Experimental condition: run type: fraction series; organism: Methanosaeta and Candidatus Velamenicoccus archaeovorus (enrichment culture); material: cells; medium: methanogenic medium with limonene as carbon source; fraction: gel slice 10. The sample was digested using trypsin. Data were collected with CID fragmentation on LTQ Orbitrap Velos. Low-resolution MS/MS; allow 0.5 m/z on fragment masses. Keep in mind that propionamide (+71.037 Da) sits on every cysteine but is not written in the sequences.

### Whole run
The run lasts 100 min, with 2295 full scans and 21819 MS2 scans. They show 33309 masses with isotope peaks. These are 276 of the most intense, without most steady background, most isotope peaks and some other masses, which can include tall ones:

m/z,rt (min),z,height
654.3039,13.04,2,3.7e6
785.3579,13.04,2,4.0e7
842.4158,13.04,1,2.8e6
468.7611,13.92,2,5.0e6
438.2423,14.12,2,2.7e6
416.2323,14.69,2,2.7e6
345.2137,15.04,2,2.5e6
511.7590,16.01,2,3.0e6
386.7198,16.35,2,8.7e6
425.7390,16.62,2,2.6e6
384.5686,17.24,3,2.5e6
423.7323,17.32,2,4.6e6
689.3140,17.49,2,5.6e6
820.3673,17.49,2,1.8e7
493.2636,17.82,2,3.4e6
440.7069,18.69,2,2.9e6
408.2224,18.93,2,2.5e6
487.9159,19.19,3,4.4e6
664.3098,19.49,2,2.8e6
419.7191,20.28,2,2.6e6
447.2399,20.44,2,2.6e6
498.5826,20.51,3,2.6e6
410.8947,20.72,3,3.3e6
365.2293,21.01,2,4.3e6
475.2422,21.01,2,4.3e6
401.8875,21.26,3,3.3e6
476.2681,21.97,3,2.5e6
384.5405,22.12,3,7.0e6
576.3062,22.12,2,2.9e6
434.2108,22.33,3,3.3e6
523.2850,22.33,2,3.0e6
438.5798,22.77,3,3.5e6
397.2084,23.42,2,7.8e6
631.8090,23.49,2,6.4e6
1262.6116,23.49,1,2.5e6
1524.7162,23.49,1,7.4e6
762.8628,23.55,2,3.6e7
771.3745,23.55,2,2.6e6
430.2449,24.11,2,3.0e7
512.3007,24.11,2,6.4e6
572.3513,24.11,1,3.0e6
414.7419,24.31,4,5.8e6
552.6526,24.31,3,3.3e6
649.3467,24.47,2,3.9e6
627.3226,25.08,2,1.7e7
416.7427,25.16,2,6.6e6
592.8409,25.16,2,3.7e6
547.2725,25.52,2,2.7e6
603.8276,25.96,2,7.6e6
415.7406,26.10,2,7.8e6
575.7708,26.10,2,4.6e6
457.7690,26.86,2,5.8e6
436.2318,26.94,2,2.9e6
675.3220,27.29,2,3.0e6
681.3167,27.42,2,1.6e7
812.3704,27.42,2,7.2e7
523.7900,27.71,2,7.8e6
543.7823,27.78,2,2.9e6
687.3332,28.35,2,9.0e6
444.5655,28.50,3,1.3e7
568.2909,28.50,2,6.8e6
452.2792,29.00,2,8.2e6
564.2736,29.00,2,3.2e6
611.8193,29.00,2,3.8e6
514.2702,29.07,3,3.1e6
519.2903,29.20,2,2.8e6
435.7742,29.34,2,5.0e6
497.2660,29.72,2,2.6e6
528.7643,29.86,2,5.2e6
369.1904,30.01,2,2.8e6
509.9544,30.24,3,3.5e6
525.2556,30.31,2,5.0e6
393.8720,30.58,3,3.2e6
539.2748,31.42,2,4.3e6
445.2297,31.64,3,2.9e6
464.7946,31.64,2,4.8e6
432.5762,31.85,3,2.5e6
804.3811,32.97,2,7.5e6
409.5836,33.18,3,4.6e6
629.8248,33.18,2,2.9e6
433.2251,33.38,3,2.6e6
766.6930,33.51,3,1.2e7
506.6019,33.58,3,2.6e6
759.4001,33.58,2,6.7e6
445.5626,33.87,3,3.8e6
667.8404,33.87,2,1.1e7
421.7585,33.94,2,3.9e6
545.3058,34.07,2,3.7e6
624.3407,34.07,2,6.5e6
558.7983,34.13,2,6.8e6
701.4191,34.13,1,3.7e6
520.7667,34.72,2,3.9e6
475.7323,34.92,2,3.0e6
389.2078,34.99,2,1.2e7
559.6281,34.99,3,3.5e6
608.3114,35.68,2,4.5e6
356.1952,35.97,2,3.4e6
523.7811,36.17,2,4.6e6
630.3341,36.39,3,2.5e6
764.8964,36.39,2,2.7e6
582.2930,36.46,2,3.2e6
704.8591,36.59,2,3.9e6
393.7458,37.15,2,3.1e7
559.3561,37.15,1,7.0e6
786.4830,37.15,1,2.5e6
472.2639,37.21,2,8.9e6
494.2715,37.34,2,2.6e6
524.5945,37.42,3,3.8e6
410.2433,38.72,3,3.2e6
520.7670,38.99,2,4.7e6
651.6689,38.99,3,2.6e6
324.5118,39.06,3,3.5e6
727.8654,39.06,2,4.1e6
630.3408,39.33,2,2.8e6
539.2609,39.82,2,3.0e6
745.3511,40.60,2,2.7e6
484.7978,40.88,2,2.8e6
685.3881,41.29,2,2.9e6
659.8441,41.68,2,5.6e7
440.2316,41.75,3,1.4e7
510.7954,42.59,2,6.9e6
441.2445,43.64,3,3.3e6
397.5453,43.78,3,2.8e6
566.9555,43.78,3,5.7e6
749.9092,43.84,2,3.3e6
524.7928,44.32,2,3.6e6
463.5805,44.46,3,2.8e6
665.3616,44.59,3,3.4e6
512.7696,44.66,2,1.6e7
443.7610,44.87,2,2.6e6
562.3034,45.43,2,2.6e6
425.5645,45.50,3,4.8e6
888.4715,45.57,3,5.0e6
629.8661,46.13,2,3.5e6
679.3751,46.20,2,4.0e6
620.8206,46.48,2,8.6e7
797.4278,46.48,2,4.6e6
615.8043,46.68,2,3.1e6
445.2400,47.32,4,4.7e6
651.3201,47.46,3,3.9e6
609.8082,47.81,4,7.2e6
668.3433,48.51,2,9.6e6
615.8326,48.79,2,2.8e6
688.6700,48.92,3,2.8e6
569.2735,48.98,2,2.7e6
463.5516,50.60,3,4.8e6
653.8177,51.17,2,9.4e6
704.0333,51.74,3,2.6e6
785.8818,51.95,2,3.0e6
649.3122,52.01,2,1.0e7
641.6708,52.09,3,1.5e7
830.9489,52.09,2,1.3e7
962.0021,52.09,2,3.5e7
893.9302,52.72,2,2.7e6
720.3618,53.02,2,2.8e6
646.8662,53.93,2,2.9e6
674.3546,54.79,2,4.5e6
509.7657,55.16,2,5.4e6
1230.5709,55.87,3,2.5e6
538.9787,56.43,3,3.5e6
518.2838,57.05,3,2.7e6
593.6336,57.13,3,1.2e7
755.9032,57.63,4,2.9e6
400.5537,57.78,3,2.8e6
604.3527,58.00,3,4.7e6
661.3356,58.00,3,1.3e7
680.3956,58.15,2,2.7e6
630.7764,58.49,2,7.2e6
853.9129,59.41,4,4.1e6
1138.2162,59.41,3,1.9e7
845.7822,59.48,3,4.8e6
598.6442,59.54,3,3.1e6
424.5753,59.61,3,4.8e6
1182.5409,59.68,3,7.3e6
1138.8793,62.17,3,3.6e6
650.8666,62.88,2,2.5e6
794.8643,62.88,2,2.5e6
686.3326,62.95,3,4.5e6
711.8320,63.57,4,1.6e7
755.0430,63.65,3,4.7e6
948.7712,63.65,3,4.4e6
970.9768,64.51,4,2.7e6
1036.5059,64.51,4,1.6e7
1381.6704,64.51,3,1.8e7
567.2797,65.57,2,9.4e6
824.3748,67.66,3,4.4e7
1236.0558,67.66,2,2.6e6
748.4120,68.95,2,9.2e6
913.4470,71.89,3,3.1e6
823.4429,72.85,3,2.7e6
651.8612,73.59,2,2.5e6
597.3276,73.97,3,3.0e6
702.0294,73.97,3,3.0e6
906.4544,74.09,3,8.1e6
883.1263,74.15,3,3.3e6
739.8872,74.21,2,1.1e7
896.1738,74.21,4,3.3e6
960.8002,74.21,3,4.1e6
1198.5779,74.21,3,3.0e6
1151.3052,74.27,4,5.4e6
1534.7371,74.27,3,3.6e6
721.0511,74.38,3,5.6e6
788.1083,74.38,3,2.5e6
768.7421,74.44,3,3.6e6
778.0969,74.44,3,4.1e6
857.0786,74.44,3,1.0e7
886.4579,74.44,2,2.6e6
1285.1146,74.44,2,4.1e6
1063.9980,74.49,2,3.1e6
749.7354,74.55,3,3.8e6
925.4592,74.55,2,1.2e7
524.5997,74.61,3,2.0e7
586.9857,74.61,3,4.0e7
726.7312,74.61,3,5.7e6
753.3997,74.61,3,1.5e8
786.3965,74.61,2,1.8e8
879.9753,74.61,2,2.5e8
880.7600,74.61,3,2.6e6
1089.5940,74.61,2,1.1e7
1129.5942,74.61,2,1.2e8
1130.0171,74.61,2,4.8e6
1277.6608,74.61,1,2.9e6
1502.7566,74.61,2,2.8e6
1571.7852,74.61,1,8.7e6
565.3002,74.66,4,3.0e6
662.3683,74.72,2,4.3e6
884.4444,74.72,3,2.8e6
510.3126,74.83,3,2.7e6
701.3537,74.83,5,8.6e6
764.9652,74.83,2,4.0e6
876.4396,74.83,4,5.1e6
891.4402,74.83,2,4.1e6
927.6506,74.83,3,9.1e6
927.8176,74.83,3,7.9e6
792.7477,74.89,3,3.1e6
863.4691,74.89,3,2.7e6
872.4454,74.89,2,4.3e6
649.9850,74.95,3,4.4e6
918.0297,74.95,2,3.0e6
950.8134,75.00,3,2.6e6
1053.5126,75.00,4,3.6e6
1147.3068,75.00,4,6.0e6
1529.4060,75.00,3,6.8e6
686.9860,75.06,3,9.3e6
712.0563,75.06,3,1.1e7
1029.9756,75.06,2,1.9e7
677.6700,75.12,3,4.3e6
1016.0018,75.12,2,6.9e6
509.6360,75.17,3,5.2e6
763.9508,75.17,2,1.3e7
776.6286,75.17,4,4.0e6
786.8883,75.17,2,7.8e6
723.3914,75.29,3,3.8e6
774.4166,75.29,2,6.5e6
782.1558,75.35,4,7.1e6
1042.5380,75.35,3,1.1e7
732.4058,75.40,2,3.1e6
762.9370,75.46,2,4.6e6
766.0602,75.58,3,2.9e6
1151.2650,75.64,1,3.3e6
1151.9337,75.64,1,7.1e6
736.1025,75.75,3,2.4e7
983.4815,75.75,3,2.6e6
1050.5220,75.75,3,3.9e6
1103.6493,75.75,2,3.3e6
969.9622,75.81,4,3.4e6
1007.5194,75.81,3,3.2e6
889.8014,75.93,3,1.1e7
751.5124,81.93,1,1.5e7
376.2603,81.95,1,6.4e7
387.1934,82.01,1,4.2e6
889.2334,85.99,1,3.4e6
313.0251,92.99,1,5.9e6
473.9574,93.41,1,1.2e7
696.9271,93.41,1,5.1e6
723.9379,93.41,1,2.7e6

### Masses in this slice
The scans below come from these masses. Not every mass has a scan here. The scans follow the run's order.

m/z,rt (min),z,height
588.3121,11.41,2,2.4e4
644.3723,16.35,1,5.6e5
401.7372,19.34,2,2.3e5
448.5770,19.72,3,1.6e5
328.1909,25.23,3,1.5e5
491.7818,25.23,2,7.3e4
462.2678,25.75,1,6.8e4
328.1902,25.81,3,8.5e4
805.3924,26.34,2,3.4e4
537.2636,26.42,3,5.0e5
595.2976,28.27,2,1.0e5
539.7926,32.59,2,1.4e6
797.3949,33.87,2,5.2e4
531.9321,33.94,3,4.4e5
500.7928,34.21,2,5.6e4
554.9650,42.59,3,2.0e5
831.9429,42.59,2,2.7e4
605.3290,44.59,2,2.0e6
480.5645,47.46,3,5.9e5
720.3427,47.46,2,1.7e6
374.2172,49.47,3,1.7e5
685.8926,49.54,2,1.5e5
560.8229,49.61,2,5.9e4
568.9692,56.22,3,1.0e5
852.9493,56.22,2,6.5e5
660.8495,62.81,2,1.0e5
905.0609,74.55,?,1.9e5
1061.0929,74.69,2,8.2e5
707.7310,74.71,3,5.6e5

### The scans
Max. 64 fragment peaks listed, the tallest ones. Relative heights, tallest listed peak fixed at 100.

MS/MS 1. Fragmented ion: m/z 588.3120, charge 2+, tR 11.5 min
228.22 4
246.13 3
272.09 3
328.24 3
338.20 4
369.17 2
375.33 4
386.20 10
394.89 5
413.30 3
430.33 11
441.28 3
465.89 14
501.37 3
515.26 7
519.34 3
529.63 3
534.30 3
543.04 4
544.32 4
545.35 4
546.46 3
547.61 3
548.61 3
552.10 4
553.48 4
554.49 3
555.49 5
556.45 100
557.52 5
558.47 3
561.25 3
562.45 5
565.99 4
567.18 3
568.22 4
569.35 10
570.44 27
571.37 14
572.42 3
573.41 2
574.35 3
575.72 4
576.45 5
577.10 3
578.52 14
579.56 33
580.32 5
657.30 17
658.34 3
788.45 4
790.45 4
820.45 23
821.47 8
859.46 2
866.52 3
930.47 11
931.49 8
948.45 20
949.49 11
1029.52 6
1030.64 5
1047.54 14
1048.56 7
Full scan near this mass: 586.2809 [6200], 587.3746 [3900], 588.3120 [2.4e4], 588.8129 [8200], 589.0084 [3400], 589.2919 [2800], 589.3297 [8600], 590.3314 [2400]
Assigned peaks: 272.09 is y2 +PR, 386.20 is y3 +N, 515.26 is y4 +E, 657.30 is y6 +AA, 820.45 is y7 +Y, 948.45 is y8 +Q, 1047.54 is y9 +V, 228.22 is b2 +KV, 519.34 is b4 +QY, 790.45 is b7 +AAE, 369.17 is y3-NH3, 568.22 is y5-H2O, 569.35 is y5-NH3, 930.47 is y8-H2O, 465.89 is y8-H2O^2, 1029.52 is y9-H2O, 338.20 is b3-H2O, 328.24 is a3, 579.56 is prec-H2O^2, 658.34 is y6 isotope, 821.47 is y7 isotope, 931.49 is y8-H2O isotope, 949.49 is y8 isotope, 1030.64 is y9-H2O isotope, 1048.56 is y9 isotope
Candidate sequences:
1) KVQYAAENPR: almost certain

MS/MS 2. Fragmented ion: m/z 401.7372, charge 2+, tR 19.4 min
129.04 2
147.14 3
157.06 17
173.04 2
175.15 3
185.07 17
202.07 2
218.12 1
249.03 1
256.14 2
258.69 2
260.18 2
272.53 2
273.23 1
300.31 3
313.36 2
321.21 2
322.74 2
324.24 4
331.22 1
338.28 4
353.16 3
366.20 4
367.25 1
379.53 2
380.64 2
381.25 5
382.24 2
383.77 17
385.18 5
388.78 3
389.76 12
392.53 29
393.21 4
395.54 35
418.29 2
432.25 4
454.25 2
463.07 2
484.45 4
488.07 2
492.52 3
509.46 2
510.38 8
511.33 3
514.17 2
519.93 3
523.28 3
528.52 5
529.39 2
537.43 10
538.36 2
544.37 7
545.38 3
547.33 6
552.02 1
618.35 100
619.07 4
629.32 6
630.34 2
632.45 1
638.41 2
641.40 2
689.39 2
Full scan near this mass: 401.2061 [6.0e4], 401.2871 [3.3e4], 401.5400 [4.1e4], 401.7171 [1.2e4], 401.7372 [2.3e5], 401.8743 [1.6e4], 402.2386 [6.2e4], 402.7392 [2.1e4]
Assigned peaks: 147.14 is y1 +K, 547.33 is y5, 618.35 is y6 +A, 185.07 is b2 +AI, 256.14 is b3 +A, 385.18 is b4 +E, 157.06 is a2, 392.53 is prec-H2O^2
Candidate sequences:
1) AIAESLAK: almost certain

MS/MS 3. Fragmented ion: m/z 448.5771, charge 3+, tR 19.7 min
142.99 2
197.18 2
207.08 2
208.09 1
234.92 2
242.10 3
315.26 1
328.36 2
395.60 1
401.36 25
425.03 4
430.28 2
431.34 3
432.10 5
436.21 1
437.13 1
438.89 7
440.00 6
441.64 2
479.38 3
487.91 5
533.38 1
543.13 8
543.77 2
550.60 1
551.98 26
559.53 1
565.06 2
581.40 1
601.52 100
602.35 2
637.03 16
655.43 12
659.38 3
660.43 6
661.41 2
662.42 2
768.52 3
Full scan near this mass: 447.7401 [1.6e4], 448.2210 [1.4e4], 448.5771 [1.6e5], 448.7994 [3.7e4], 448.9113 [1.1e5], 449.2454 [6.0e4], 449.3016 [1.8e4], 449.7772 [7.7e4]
Assigned peaks: 487.91 is y8^2, 551.98 is y9^2 +Q, 601.52 is y10^2 +V, 401.36 is y10^3, 637.03 is y11^2 +A, 425.03 is y11^3, 142.99 is b2 +AA, 242.10 is b3 +V, 543.13 is y9-H2O^2 or y9-NH3^2
Candidate sequences:
1) AAVQQALEEKEK: almost certain

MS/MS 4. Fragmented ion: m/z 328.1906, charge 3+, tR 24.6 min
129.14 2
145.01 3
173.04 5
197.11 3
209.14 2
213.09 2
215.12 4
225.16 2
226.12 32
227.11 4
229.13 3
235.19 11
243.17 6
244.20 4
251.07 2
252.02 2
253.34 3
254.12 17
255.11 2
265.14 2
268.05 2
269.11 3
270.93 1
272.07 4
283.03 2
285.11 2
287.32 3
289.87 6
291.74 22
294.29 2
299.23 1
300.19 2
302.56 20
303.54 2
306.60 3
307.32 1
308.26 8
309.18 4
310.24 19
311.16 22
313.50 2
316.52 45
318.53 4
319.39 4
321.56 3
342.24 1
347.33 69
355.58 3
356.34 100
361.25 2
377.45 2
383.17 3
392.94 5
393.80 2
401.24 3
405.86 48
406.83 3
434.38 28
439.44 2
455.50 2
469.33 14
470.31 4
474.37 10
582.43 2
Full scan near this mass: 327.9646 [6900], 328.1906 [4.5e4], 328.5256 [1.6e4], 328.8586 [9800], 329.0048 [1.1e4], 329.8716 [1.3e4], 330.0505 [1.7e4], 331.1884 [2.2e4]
Assigned peaks: 469.33 is y4, 235.19 is y4^2, 291.74 is y5^2 +I, 356.34 is y6^2 +E, 405.86 is y7^2 +V, 434.38 is y8^2 +G, 173.04 is b2 +DG, 272.07 is b3 +V, 401.24 is b4 +E, 226.12 is y2-H2O, 347.33 is y6-H2O^2, 254.12 is b3-H2O, 145.01 is a2, 470.31 is y4 isotope
Candidate sequences:
1) DGVEIPKPK: almost certain

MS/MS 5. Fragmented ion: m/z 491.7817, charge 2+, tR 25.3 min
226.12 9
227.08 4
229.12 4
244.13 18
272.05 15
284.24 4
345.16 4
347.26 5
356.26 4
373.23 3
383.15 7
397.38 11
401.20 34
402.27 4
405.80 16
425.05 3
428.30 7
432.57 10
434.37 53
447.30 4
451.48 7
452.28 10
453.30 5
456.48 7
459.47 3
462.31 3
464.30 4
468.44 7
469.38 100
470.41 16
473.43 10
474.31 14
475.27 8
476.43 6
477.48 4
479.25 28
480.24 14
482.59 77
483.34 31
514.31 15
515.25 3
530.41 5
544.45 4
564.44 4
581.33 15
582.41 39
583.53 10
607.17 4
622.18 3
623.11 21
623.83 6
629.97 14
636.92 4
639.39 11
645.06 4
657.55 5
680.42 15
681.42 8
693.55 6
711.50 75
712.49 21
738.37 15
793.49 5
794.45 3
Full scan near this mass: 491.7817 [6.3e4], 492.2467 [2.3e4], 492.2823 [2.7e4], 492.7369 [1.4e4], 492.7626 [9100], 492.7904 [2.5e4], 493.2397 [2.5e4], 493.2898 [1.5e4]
The same neutral mass as scan 4, at another charge. The peaks in common include scan 4's b3, b4, y4, y6^2, y7^2 and y8^2.
Assigned peaks: 469.38 is y4, 582.41 is y5 +I, 711.50 is y6 +E, 356.26 is y6^2, 405.80 is y7^2 +V, 434.37 is y8^2 +G, 272.05 is b3 +DGV, 401.20 is b4 +E, 514.31 is b5 +I, 226.12 is y2-H2O, 452.28 is y4-NH3, 564.44 is y5-H2O, 693.55 is y6-H2O, 793.49 is y7-NH3, 383.15 is b4-H2O, 373.23 is a4, 244.13 is a3 or y2, 482.59 is prec-H2O^2, 402.27 is b4 isotope, 470.41 is y4 isotope, 515.25 is b5 isotope, 583.53 is y5 isotope, 712.49 is y6 isotope, 794.45 is y7-NH3 isotope
Candidate sequences:
1) DGVEIPKPK: almost certain

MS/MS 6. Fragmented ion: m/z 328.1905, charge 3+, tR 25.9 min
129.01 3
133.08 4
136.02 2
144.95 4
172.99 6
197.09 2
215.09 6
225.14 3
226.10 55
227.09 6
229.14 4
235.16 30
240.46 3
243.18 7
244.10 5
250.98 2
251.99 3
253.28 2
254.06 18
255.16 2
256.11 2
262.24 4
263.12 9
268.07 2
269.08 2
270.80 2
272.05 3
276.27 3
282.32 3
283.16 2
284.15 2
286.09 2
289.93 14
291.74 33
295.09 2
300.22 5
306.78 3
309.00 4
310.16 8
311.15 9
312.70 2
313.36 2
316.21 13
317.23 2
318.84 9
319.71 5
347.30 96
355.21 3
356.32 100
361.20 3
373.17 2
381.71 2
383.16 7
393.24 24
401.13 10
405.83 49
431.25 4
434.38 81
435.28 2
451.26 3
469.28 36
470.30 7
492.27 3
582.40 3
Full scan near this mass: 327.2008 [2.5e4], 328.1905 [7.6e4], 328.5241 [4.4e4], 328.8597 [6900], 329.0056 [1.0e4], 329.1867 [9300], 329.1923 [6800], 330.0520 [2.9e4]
Same precursor as scan 4. Shared peaks include scan 4's b3, b4, y4, y4^2, y5^2, y6^2, y7^2 and y8^2.
Assigned peaks: 469.28 is y4, 235.16 is y4^2, 582.40 is y5 +I, 291.74 is y5^2, 356.32 is y6^2 +E, 405.83 is y7^2 +V, 434.38 is y8^2 +G, 289.93 is y8^3, 172.99 is b2 +DG, 272.05 is b3 +V, 401.13 is b4 +E, 226.10 is y2-H2O, 254.06 is b3-H2O, 470.30 is y4 isotope
Candidate sequences:
1) DGVEIPKPK: almost certain

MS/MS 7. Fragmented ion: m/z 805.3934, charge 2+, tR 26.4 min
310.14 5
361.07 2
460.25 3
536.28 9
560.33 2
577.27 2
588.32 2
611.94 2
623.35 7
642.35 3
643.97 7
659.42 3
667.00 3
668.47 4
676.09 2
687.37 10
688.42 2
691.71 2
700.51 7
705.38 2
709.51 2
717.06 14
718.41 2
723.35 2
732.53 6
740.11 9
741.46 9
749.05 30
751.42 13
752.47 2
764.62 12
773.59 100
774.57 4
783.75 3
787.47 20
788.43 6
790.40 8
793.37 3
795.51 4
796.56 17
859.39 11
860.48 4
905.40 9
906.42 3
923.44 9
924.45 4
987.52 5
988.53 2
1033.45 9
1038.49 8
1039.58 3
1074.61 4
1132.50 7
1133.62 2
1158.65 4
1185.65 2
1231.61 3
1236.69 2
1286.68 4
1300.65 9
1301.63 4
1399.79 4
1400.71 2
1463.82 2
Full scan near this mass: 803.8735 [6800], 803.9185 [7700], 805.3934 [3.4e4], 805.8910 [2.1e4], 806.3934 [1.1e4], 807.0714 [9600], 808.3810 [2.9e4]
Assigned peaks: 310.14 is y2 +YK, 536.28 is y4 +PE, 623.35 is y5 +S, 751.42 is y6 +K, 923.44 is y8 +GD, 1038.49 is y9 +D, 1185.65 is y10 +M(ox), 1286.68 is y11 +T, 643.97 is y11^2, 1399.79 is y12 +L, 700.51 is y12^2, 749.05 is y13^2 +P, 687.37 is b6, 859.39 is b8 +GD, 987.52 is b9 +K, 1074.61 is b10 +S, 1300.65 is b12 +PE, 1463.82 is b13 +Y, 905.40 is y8-H2O, 740.11 is y13-H2O^2, 659.42 is a6, 796.56 is prec-H2O^2, 688.42 is b6 isotope, 752.47 is y6 isotope, 860.48 is b8 isotope, 924.45 is y8 isotope, 988.53 is b9 isotope, 1039.58 is y9 isotope, 1301.63 is b12 isotope, 1400.71 is y12 isotope
Candidate sequences:
1) IPLTM(ox)DGDKSPEYK: almost certain

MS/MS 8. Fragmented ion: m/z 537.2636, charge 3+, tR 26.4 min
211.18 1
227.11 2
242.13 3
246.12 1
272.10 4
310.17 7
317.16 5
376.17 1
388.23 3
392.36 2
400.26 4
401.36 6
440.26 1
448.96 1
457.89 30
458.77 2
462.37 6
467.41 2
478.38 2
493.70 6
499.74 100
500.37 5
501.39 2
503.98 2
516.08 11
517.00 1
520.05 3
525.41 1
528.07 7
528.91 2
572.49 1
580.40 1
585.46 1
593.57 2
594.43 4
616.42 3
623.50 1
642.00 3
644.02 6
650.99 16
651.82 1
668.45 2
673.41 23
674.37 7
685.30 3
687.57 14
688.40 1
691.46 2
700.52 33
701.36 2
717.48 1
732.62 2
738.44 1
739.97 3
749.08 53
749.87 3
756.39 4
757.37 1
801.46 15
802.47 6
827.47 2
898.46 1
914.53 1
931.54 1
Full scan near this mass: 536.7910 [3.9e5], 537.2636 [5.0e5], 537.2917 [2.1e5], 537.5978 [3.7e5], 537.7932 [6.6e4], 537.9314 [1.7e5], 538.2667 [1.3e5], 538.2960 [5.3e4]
The same neutral mass as scan 7, in a different charge state and at about the same time. Shared peaks include that scan's b6, y2, y11^2, y12^2 and y13^2.
Assigned peaks: 310.17 is y2 +YK, 462.37 is y8^2, 520.05 is y9^2 +D, 644.02 is y11^2 +TM(ox), 700.52 is y12^2 +L, 749.08 is y13^2 +P, 499.74 is y13^3, 687.57 is b6, 650.99 is b12^2, 688.40 is b6 isotope
Candidate sequences:
1) IPLTM(ox)DGDKSPEYK: almost certain

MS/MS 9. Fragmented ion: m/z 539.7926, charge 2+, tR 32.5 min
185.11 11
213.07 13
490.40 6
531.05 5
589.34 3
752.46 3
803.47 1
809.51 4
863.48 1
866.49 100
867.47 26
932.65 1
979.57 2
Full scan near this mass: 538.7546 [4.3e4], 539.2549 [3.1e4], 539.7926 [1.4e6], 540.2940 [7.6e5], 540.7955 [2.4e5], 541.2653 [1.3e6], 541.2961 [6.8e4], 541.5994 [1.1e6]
Assigned peaks: 589.34 is y5, 752.46 is y6 +Y, 809.51 is y7 +G, 866.49 is y8 +G, 979.57 is y9 +I, 213.07 is b2 +VI, 803.47 is b8, 932.65 is b9 +E, 185.11 is a2, 531.05 is prec-H2O^2, 867.47 is y8 isotope
Candidate sequences:
1) VIGGYDVVEK: almost certain

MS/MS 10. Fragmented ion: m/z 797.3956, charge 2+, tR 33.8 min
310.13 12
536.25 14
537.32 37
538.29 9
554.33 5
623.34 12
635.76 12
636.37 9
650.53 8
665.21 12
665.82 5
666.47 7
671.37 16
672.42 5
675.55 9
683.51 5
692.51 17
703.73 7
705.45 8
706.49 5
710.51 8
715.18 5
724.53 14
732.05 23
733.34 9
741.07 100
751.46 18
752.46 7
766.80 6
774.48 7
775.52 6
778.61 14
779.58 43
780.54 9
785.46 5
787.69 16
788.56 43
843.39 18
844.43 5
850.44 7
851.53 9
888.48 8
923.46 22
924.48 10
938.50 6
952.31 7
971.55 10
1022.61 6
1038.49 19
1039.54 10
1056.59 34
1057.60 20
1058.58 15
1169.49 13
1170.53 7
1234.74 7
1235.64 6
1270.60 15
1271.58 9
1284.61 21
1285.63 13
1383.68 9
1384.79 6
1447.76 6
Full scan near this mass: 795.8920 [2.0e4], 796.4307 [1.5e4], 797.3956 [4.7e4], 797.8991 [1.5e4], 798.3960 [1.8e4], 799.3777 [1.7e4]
Compared with scan 8, the neutral mass is about 15.99 Da lighter. The peaks in common include scan 8's y2. Shifted by that mass, divided by the ion's charge: that scan's b6 to 671.37, y11^2 to 635.76, y12^2 to 692.51, y13^2 to 741.07.
Assigned peaks: 310.13 is y2 +YK, 536.25 is y4 +PE, 623.34 is y5 +S, 751.46 is y6 +K, 923.46 is y8 +GD, 1038.49 is y9 +D, 1169.49 is y10 +M, 1270.60 is y11 +T, 635.76 is y11^2, 1383.68 is y12 +L, 692.51 is y12^2, 741.07 is y13^2 +P, 671.37 is b6, 843.39 is b8 +GD, 971.55 is b9 +K, 1058.58 is b10 +S, 1284.61 is b12 +PE, 1447.76 is b13 +Y, 724.53 is b13^2, 733.34 is y6-H2O, 683.51 is y12-H2O^2, 732.05 is y13-H2O^2, 788.56 is prec-H2O^2, 672.42 is b6 isotope, 752.46 is y6 isotope, 844.43 is b8 isotope, 924.48 is y8 isotope, 1039.54 is y9 isotope, 1170.53 is y10 isotope, 1271.58 is y11 isotope, 1285.63 is b12 isotope, 1384.79 is y12 isotope
Candidate sequences:
1) IPLTMDGDKSPEYK: almost certain

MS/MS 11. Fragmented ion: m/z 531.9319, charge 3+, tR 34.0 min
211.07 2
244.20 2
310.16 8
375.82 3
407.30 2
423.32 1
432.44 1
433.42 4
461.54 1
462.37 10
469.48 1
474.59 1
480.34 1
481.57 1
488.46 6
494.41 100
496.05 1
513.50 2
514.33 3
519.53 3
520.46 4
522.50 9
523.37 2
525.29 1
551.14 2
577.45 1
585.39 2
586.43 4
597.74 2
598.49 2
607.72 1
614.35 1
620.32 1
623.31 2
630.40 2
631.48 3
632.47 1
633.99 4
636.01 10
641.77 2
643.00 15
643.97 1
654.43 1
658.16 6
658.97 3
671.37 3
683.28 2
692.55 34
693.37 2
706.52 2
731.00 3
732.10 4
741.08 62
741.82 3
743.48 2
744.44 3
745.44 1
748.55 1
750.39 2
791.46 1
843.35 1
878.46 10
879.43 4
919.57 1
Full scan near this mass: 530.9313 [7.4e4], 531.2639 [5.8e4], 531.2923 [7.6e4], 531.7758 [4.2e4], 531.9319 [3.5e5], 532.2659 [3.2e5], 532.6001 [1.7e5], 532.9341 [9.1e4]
The same neutral mass as scan 10, at another charge and at about the same time. The peaks in common include scan 10's b6, y2, y5, y11^2, y12^2 and y13^2.
Assigned peaks: 310.16 is y2 +YK, 623.31 is y5 +SPE, 462.37 is y8^2 +GDK, 585.39 is y10^2 +MD, 636.01 is y11^2 +T, 692.55 is y12^2 +L, 741.08 is y13^2 +P, 494.41 is y13^3, 671.37 is b6, 643.00 is b12^2
Candidate sequences:
1) IPLTMDGDKSPEYK: almost certain

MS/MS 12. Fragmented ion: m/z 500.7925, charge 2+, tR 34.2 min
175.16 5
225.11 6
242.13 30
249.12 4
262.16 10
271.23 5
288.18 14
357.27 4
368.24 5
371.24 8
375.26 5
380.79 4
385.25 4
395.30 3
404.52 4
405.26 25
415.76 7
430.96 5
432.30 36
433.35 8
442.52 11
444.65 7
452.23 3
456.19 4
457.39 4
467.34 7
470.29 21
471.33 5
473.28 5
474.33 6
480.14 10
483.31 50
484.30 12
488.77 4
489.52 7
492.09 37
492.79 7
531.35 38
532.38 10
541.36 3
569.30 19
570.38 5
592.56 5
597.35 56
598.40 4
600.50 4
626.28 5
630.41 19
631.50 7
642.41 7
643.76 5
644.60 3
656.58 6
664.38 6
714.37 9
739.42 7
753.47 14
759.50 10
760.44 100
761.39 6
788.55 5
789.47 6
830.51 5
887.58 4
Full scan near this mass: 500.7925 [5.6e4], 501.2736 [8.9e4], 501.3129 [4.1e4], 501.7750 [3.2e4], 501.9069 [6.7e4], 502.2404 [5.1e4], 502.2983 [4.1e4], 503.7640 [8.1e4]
Assigned peaks: 175.16 is y1 +R, 262.16 is y2 +S, 375.26 is y3 +I, 432.30 is y4 +G, 531.35 is y5 +V, 630.41 is y6 +V, 759.50 is y7 +E, 830.51 is y8 +A, 415.76 is y8^2, 887.58 is y9 +G, 242.13 is b3 +LGA, 371.24 is b4 +E, 470.29 is b5 +V, 569.30 is b6 +V, 626.28 is b7 +G, 739.42 is b8 +I, 357.27 is y3-H2O, 452.23 is b5-H2O, 541.36 is a6, 492.09 is prec-H2O^2, 433.35 is y4 isotope, 471.33 is b5 isotope, 532.38 is y5 isotope, 570.38 is b6 isotope, 631.50 is y6 isotope
Candidate sequences:
1) LGAEVVGISR: almost certain

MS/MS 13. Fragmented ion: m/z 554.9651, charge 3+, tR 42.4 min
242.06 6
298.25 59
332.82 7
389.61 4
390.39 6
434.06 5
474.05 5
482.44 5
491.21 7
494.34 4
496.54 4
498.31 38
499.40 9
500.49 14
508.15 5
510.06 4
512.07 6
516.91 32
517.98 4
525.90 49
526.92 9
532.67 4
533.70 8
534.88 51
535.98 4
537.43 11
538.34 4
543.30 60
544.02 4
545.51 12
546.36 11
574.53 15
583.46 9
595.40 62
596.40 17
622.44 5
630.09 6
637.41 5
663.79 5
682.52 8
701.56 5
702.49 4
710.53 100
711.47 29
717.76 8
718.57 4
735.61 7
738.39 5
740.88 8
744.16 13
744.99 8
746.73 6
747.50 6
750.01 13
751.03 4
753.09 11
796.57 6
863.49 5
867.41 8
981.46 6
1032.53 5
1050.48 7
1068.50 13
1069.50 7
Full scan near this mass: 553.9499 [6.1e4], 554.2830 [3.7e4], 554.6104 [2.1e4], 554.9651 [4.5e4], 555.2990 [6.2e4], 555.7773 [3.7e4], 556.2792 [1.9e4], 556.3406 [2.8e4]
Assigned peaks: 498.31 is y4, 595.40 is y5 +P, 298.25 is y5^2, 682.52 is y6 +S, 753.09 is y13^2, 637.41 is b6, 738.39 is b7 +T, 867.41 is b8 +E, 981.46 is b9 +N, 491.21 is b9^2, 1068.50 is b10 +S, 534.88 is b10^2, 583.46 is b11^2 +P, 1050.48 is b10-H2O, 525.90 is b10-H2O^2, 574.53 is b11-H2O^2, 499.40 is y4 isotope, 596.40 is y5 isotope, 1069.50 is b10 isotope
Candidate sequences:
1) ASDLHLTENSPPILR: almost certain

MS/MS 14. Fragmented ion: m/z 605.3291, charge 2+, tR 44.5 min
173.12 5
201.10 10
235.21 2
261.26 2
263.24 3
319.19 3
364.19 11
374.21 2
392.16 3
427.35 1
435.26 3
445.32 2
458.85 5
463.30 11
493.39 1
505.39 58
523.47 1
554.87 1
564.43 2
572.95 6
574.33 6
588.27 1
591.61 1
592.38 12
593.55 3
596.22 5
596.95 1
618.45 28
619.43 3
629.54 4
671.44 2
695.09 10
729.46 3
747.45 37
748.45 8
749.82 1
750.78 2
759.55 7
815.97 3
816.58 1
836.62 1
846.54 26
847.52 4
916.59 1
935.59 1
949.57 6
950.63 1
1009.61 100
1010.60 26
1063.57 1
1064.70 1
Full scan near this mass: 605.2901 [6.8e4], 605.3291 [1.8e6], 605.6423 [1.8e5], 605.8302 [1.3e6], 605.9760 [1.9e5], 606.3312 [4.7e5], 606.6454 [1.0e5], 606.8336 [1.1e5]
Assigned peaks: 261.26 is y2 +NK, 618.45 is y5 +PFI, 747.45 is y6 +E, 846.54 is y7 +V, 1009.61 is y8 +Y, 505.39 is y8^2, 201.10 is b2 +TV, 364.19 is b3 +Y, 463.30 is b4 +V, 592.38 is b5 +E, 949.57 is b8 +PFI, 1063.57 is b9 +N, 729.46 is y6-H2O, 445.32 is b4-H2O, 574.33 is b5-H2O, 671.44 is b6-H2O, 173.12 is a2, 435.26 is a4, 593.55 is b5 isotope, 619.43 is y5 isotope, 748.45 is y6 isotope, 847.52 is y7 isotope, 950.63 is b8 isotope, 1010.60 is y8 isotope
Candidate sequences:
1) TVYVEPFINK: almost certain

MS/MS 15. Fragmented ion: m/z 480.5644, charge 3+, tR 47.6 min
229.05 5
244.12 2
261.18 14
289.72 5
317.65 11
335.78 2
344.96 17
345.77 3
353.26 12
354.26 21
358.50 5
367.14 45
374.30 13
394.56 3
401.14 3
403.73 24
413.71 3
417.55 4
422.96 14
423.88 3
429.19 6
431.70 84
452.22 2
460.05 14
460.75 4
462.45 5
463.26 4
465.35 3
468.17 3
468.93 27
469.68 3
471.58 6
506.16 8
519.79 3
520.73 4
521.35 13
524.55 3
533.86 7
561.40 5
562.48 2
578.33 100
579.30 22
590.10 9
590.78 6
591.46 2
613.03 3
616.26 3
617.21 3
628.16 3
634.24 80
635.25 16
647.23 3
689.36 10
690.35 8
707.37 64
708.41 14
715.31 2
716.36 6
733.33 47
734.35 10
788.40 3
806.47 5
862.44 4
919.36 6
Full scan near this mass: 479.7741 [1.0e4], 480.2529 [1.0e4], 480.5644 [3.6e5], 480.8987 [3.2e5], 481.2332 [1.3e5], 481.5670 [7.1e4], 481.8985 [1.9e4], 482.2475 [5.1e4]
Assigned peaks: 261.18 is y2 +NK, 374.30 is y3 +I, 521.35 is y4 +F, 578.33 is y5 +G, 707.37 is y6 +E, 354.26 is y6^2, 806.47 is y7 +V, 403.73 is y7^2, 506.16 is b4, 634.24 is b5 +Q, 317.65 is b5^2, 733.33 is b6 +V, 367.14 is b6^2, 862.44 is b7 +E, 431.70 is b7^2, 919.36 is b8 +G, 460.05 is b8^2, 689.36 is y6-H2O, 616.26 is b5-H2O, 617.21 is b5-NH3, 715.31 is b6-H2O, 422.96 is b7-H2O^2, 590.10 is y10^2 or b10^2, 579.30 is y5 isotope, 635.25 is b5 isotope, 708.41 is y6 isotope, 734.35 is b6 isotope
Candidate sequences:
1) FNDEQVEGFINK: almost certain

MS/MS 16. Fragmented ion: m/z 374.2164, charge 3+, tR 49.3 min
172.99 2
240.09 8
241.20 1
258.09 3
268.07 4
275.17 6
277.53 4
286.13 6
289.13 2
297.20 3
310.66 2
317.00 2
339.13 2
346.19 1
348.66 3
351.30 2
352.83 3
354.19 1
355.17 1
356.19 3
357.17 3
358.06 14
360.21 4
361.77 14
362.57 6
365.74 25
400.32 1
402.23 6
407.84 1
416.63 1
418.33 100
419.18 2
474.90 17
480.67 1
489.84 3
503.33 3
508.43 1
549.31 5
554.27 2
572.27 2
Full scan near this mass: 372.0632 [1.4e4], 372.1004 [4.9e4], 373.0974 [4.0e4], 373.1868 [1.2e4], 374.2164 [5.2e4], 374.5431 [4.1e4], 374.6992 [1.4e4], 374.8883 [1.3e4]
Assigned peaks: 297.20 is y5^2, 361.77 is y6^2 +E, 418.33 is y7^2 +L, 474.90 is y8^2 +I, 503.33 is y9^2 +G, 286.13 is b3 +DGI, 258.09 is a3
Candidate sequences:
1) DGILEVHLPK: almost certain

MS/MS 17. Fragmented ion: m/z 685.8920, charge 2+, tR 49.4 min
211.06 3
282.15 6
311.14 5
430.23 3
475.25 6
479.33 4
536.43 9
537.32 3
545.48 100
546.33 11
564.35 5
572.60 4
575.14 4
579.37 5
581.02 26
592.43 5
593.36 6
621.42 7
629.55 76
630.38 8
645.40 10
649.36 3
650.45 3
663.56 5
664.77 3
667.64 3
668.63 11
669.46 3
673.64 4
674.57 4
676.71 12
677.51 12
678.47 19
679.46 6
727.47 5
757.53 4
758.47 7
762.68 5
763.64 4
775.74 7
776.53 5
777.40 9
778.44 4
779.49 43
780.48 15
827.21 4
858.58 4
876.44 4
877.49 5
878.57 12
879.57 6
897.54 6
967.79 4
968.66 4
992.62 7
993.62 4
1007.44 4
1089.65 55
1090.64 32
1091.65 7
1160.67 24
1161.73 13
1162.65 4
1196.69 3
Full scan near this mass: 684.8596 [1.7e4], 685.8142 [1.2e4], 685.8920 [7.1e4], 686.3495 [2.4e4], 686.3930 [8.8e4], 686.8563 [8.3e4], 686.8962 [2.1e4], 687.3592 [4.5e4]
Assigned peaks: 564.35 is y4, 621.42 is y5 +G, 678.47 is y6 +G, 779.49 is y7 +T, 878.57 is y8 +V, 992.62 is y9 +N, 1089.65 is y10 +P, 545.48 is y10^2, 1160.67 is y11 +A, 581.02 is y11^2, 629.55 is y12^2 +P, 211.06 is b2 +IP, 282.15 is b3 +A, 592.43 is b6 +PNV, 1196.69 is b12, 536.43 is y10-H2O^2, 475.25 is b5-H2O, 676.71 is prec-H2O^2, 679.46 is y6 isotope, 780.48 is y7 isotope, 879.57 is y8 isotope, 993.62 is y9 isotope, 1090.64 is y10 isotope, 1161.73 is y11 isotope
Candidate sequences:
1) IPAPNVTGGYLLR: almost certain

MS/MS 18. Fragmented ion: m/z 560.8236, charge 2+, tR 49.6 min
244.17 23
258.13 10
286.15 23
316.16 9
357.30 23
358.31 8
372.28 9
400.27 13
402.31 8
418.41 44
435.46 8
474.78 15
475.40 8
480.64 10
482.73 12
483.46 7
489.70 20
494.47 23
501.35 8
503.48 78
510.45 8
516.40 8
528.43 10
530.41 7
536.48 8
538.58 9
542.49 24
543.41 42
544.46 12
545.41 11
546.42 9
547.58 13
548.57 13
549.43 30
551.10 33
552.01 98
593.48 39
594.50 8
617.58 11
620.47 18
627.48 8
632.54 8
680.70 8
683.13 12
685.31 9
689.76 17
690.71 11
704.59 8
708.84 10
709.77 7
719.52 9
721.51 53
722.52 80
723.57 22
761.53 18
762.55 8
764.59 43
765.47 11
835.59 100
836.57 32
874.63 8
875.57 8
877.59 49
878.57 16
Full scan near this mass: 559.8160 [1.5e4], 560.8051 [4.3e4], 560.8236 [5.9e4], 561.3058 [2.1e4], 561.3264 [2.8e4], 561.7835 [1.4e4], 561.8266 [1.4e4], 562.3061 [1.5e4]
The same neutral mass as scan 16, at another charge and at about the same time. The peaks in common include that scan's b3, y7^2 and y9^2.
Assigned peaks: 244.17 is y2 +PK, 357.30 is y3 +L, 494.47 is y4 +H, 593.48 is y5 +V, 722.52 is y6 +E, 835.59 is y7 +L, 418.41 is y7^2, 503.48 is y9^2 +GI, 286.15 is b3 +DGI, 528.43 is b5 +LE, 627.48 is b6 +V, 764.59 is b7 +H, 877.59 is b8 +L, 704.59 is y6-H2O, 510.45 is b5-H2O, 552.01 is prec-H2O^2, 358.31 is y3 isotope, 594.50 is y5 isotope, 723.57 is y6 isotope, 765.47 is b7 isotope, 836.57 is y7 isotope, 878.57 is b8 isotope
Candidate sequences:
1) DGILEVHLPK: almost certain

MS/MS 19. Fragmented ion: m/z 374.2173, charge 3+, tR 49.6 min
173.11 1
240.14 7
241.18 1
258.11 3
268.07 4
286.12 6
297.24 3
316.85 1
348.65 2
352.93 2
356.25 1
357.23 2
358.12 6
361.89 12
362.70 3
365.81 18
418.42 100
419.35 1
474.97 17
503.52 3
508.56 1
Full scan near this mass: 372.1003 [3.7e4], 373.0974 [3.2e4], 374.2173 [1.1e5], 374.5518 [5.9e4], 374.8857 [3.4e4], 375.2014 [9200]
Same neutral mass as scan 18, in a different charge state and at about the same time. Shared peaks include that scan's b3, y3, y7^2 and y9^2.
Assigned peaks: 357.23 is y3 +LPK, 297.24 is y5^2 +VH, 361.89 is y6^2 +E, 418.42 is y7^2 +L, 474.97 is y8^2 +I, 503.52 is y9^2 +G, 286.12 is b3 +DGI, 268.07 is b3-H2O, 258.11 is a3
Candidate sequences:
1) DGILEVHLPK: almost certain

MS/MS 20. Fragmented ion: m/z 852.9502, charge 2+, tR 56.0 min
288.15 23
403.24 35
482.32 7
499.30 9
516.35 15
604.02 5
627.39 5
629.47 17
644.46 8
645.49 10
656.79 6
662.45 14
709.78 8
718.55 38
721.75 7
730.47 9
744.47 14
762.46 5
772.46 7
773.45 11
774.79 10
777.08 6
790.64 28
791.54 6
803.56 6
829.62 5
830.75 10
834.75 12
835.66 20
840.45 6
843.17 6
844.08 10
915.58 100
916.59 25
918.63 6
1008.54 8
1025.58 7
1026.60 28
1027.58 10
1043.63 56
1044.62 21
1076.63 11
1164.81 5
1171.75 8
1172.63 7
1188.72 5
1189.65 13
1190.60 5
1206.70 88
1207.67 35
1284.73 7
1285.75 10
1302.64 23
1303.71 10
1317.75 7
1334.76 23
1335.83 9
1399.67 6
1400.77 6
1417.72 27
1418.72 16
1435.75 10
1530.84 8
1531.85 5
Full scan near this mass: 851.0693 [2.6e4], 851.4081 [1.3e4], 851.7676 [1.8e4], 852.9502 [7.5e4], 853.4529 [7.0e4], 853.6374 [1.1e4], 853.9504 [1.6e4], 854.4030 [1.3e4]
Assigned peaks: 288.15 is y2 +LR, 403.24 is y3 +D, 516.35 is y4 +I, 629.47 is y5 +L, 744.47 is y6 +D, 915.58 is y8 +GN, 1043.63 is y9 +Q, 1206.70 is y10 +Y, 604.02 is y10^2, 1334.76 is y11 +Q, 1435.75 is y12 +T, 718.55 is y12^2, 803.56 is y14^2 +GI, 499.30 is b5, 662.45 is b6 +Y, 1076.63 is b10, 1189.65 is b11 +L, 1302.64 is b12 +I, 1417.72 is b13 +D, 840.45 is y7-H2O, 1025.58 is y9-H2O, 1026.60 is y9-NH3, 1188.72 is y10-H2O, 1317.75 is y11-NH3, 482.32 is b5-NH3, 644.46 is b6-H2O, 645.49 is b6-NH3, 772.46 is b7-H2O, 773.45 is b7-NH3, 829.62 is b8-H2O, 1284.73 is b12-H2O, 1285.75 is b12-NH3, 1399.67 is b13-H2O, 1400.77 is b13-NH3, 762.46 is a7, 844.08 is prec-H2O^2, 916.59 is y8 isotope, 1027.58 is y9-NH3 isotope, 1044.62 is y9 isotope, 1190.60 is b11 isotope, 1207.67 is y10 isotope, 1303.71 is b12 isotope, 1335.83 is y11 isotope
Candidate sequences:
1) VGITQYQGNDLIDLR: almost certain

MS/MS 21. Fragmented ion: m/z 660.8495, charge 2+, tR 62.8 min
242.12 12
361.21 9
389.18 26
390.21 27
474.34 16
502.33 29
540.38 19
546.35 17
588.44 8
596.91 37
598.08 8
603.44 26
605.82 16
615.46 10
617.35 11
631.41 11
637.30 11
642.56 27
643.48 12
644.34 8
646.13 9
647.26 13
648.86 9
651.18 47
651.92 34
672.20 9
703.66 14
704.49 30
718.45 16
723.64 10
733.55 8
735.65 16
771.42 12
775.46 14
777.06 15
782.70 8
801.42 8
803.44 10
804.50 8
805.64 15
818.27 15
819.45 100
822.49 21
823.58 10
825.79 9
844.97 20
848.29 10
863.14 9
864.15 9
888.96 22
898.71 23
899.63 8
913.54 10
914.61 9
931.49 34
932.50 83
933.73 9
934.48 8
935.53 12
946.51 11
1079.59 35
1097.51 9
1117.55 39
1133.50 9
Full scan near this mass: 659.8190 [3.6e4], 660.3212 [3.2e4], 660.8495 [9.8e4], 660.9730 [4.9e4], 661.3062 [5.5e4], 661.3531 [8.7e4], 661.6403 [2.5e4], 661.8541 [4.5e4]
Assigned peaks: 390.21 is y3 +WGK, 546.35 is y5 +GV, 603.44 is y6 +G, 704.49 is y7 +T, 819.45 is y8 +D, 932.50 is y9 +I, 1079.59 is y10 +F, 540.38 is y10^2, 596.91 is y11^2 +L, 242.12 is b3 +GAL, 389.18 is b4 +F, 502.33 is b5 +I, 617.35 is b6 +D, 718.45 is b7 +T, 775.46 is b8 +G, 931.49 is b10 +GV, 1117.55 is b11 +W, 801.42 is y8-H2O, 913.54 is b10-H2O, 361.21 is a4, 474.34 is a5, 651.92 is prec-H2O^2
Candidate sequences:
1) GALFIDTGGVWGK: almost certain

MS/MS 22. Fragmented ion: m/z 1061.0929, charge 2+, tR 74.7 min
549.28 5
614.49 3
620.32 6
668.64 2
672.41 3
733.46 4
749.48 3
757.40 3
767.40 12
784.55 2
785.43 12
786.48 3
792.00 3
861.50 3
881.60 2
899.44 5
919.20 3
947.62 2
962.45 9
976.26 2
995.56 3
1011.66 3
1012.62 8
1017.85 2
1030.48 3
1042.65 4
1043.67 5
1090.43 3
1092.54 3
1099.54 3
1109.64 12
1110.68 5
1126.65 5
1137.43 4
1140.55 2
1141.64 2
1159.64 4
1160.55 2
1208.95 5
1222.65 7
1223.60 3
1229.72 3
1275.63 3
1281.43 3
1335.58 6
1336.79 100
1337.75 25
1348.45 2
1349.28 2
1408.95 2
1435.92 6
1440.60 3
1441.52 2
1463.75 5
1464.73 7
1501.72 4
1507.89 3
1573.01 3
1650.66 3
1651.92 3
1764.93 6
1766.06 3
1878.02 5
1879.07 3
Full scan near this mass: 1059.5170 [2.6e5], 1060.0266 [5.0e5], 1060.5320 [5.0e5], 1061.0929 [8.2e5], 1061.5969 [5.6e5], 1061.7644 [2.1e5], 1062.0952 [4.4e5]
Assigned peaks: 614.49 is y6, 784.55 is y8 +AV, 1011.66 is y10 +LN, 1126.65 is y11 +D, 1336.79 is y13 +PL, 1435.92 is y14 +V, 785.43 is b8, 995.56 is b10 +PL, 1337.75 is b13 +DLN, 1507.89 is b15 +AV, 1764.93 is b18 +SGI, 1878.02 is b19 +L, 881.60 is y9-NH3, 1109.64 is y11-NH3, 1222.65 is y12-NH3, 767.40 is b8-H2O, 1092.54 is b11-H2O, 757.40 is a8, 786.48 is b8 isotope, 1766.06 is b18 isotope, 1879.07 is b19 isotope
Candidate sequences:
1) GIIEGDTVPLDLNAVSGILPK: almost certain

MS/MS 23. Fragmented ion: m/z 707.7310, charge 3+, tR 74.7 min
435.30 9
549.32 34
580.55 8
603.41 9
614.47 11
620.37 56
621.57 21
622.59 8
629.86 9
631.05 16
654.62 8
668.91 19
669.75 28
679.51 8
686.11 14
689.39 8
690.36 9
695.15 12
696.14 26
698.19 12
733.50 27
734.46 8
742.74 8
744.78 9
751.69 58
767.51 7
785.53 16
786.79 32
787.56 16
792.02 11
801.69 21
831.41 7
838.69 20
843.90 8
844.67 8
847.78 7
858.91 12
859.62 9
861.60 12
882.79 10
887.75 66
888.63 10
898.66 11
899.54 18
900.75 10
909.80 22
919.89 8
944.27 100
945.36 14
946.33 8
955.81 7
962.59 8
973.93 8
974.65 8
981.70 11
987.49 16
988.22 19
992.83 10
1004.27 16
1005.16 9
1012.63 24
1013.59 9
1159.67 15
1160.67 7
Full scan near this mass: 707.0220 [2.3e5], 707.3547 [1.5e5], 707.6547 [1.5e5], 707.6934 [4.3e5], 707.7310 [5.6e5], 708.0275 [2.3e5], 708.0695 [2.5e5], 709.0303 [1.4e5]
Assigned peaks: 614.47 is y6, 898.66 is y9 +NAV, 620.37 is y12^2 +LDL, 668.91 is y13^2 +P, 919.89 is y18^2, 785.53 is b8, 988.22 is b20^2
Candidate sequences:
1) GIIEGDTVPLDLNAVSGILPK: highly likely

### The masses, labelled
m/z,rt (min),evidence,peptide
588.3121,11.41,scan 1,KVQYAAENPR
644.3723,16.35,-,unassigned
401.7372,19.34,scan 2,AIAESLAK
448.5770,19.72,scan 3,AAVQQALEEKEK
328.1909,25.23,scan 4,DGVEIPKPK
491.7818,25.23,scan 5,DGVEIPKPK
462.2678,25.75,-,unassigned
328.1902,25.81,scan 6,DGVEIPKPK
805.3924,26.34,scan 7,IPLTM(ox)DGDKSPEYK
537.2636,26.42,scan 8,IPLTM(ox)DGDKSPEYK
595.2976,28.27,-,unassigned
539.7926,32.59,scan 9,VIGGYDVVEK
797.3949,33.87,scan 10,IPLTMDGDKSPEYK
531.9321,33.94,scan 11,IPLTMDGDKSPEYK
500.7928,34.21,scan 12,LGAEVVGISR
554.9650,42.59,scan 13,ASDLHLTENSPPILR
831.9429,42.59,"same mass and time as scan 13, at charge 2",ASDLHLTENSPPILR
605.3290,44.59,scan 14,TVYVEPFINK
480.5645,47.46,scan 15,FNDEQVEGFINK
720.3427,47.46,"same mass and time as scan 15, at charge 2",FNDEQVEGFINK
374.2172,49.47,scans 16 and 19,DGILEVHLPK
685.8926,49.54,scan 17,IPAPNVTGGYLLR
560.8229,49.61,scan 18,DGILEVHLPK
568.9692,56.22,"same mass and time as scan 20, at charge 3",VGITQYQGNDLIDLR
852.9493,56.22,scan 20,VGITQYQGNDLIDLR
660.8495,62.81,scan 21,GALFIDTGGVWGK
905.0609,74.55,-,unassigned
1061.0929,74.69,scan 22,GIIEGDTVPLDLNAVSGILPK
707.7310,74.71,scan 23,GIIEGDTVPLDLNAVSGILPK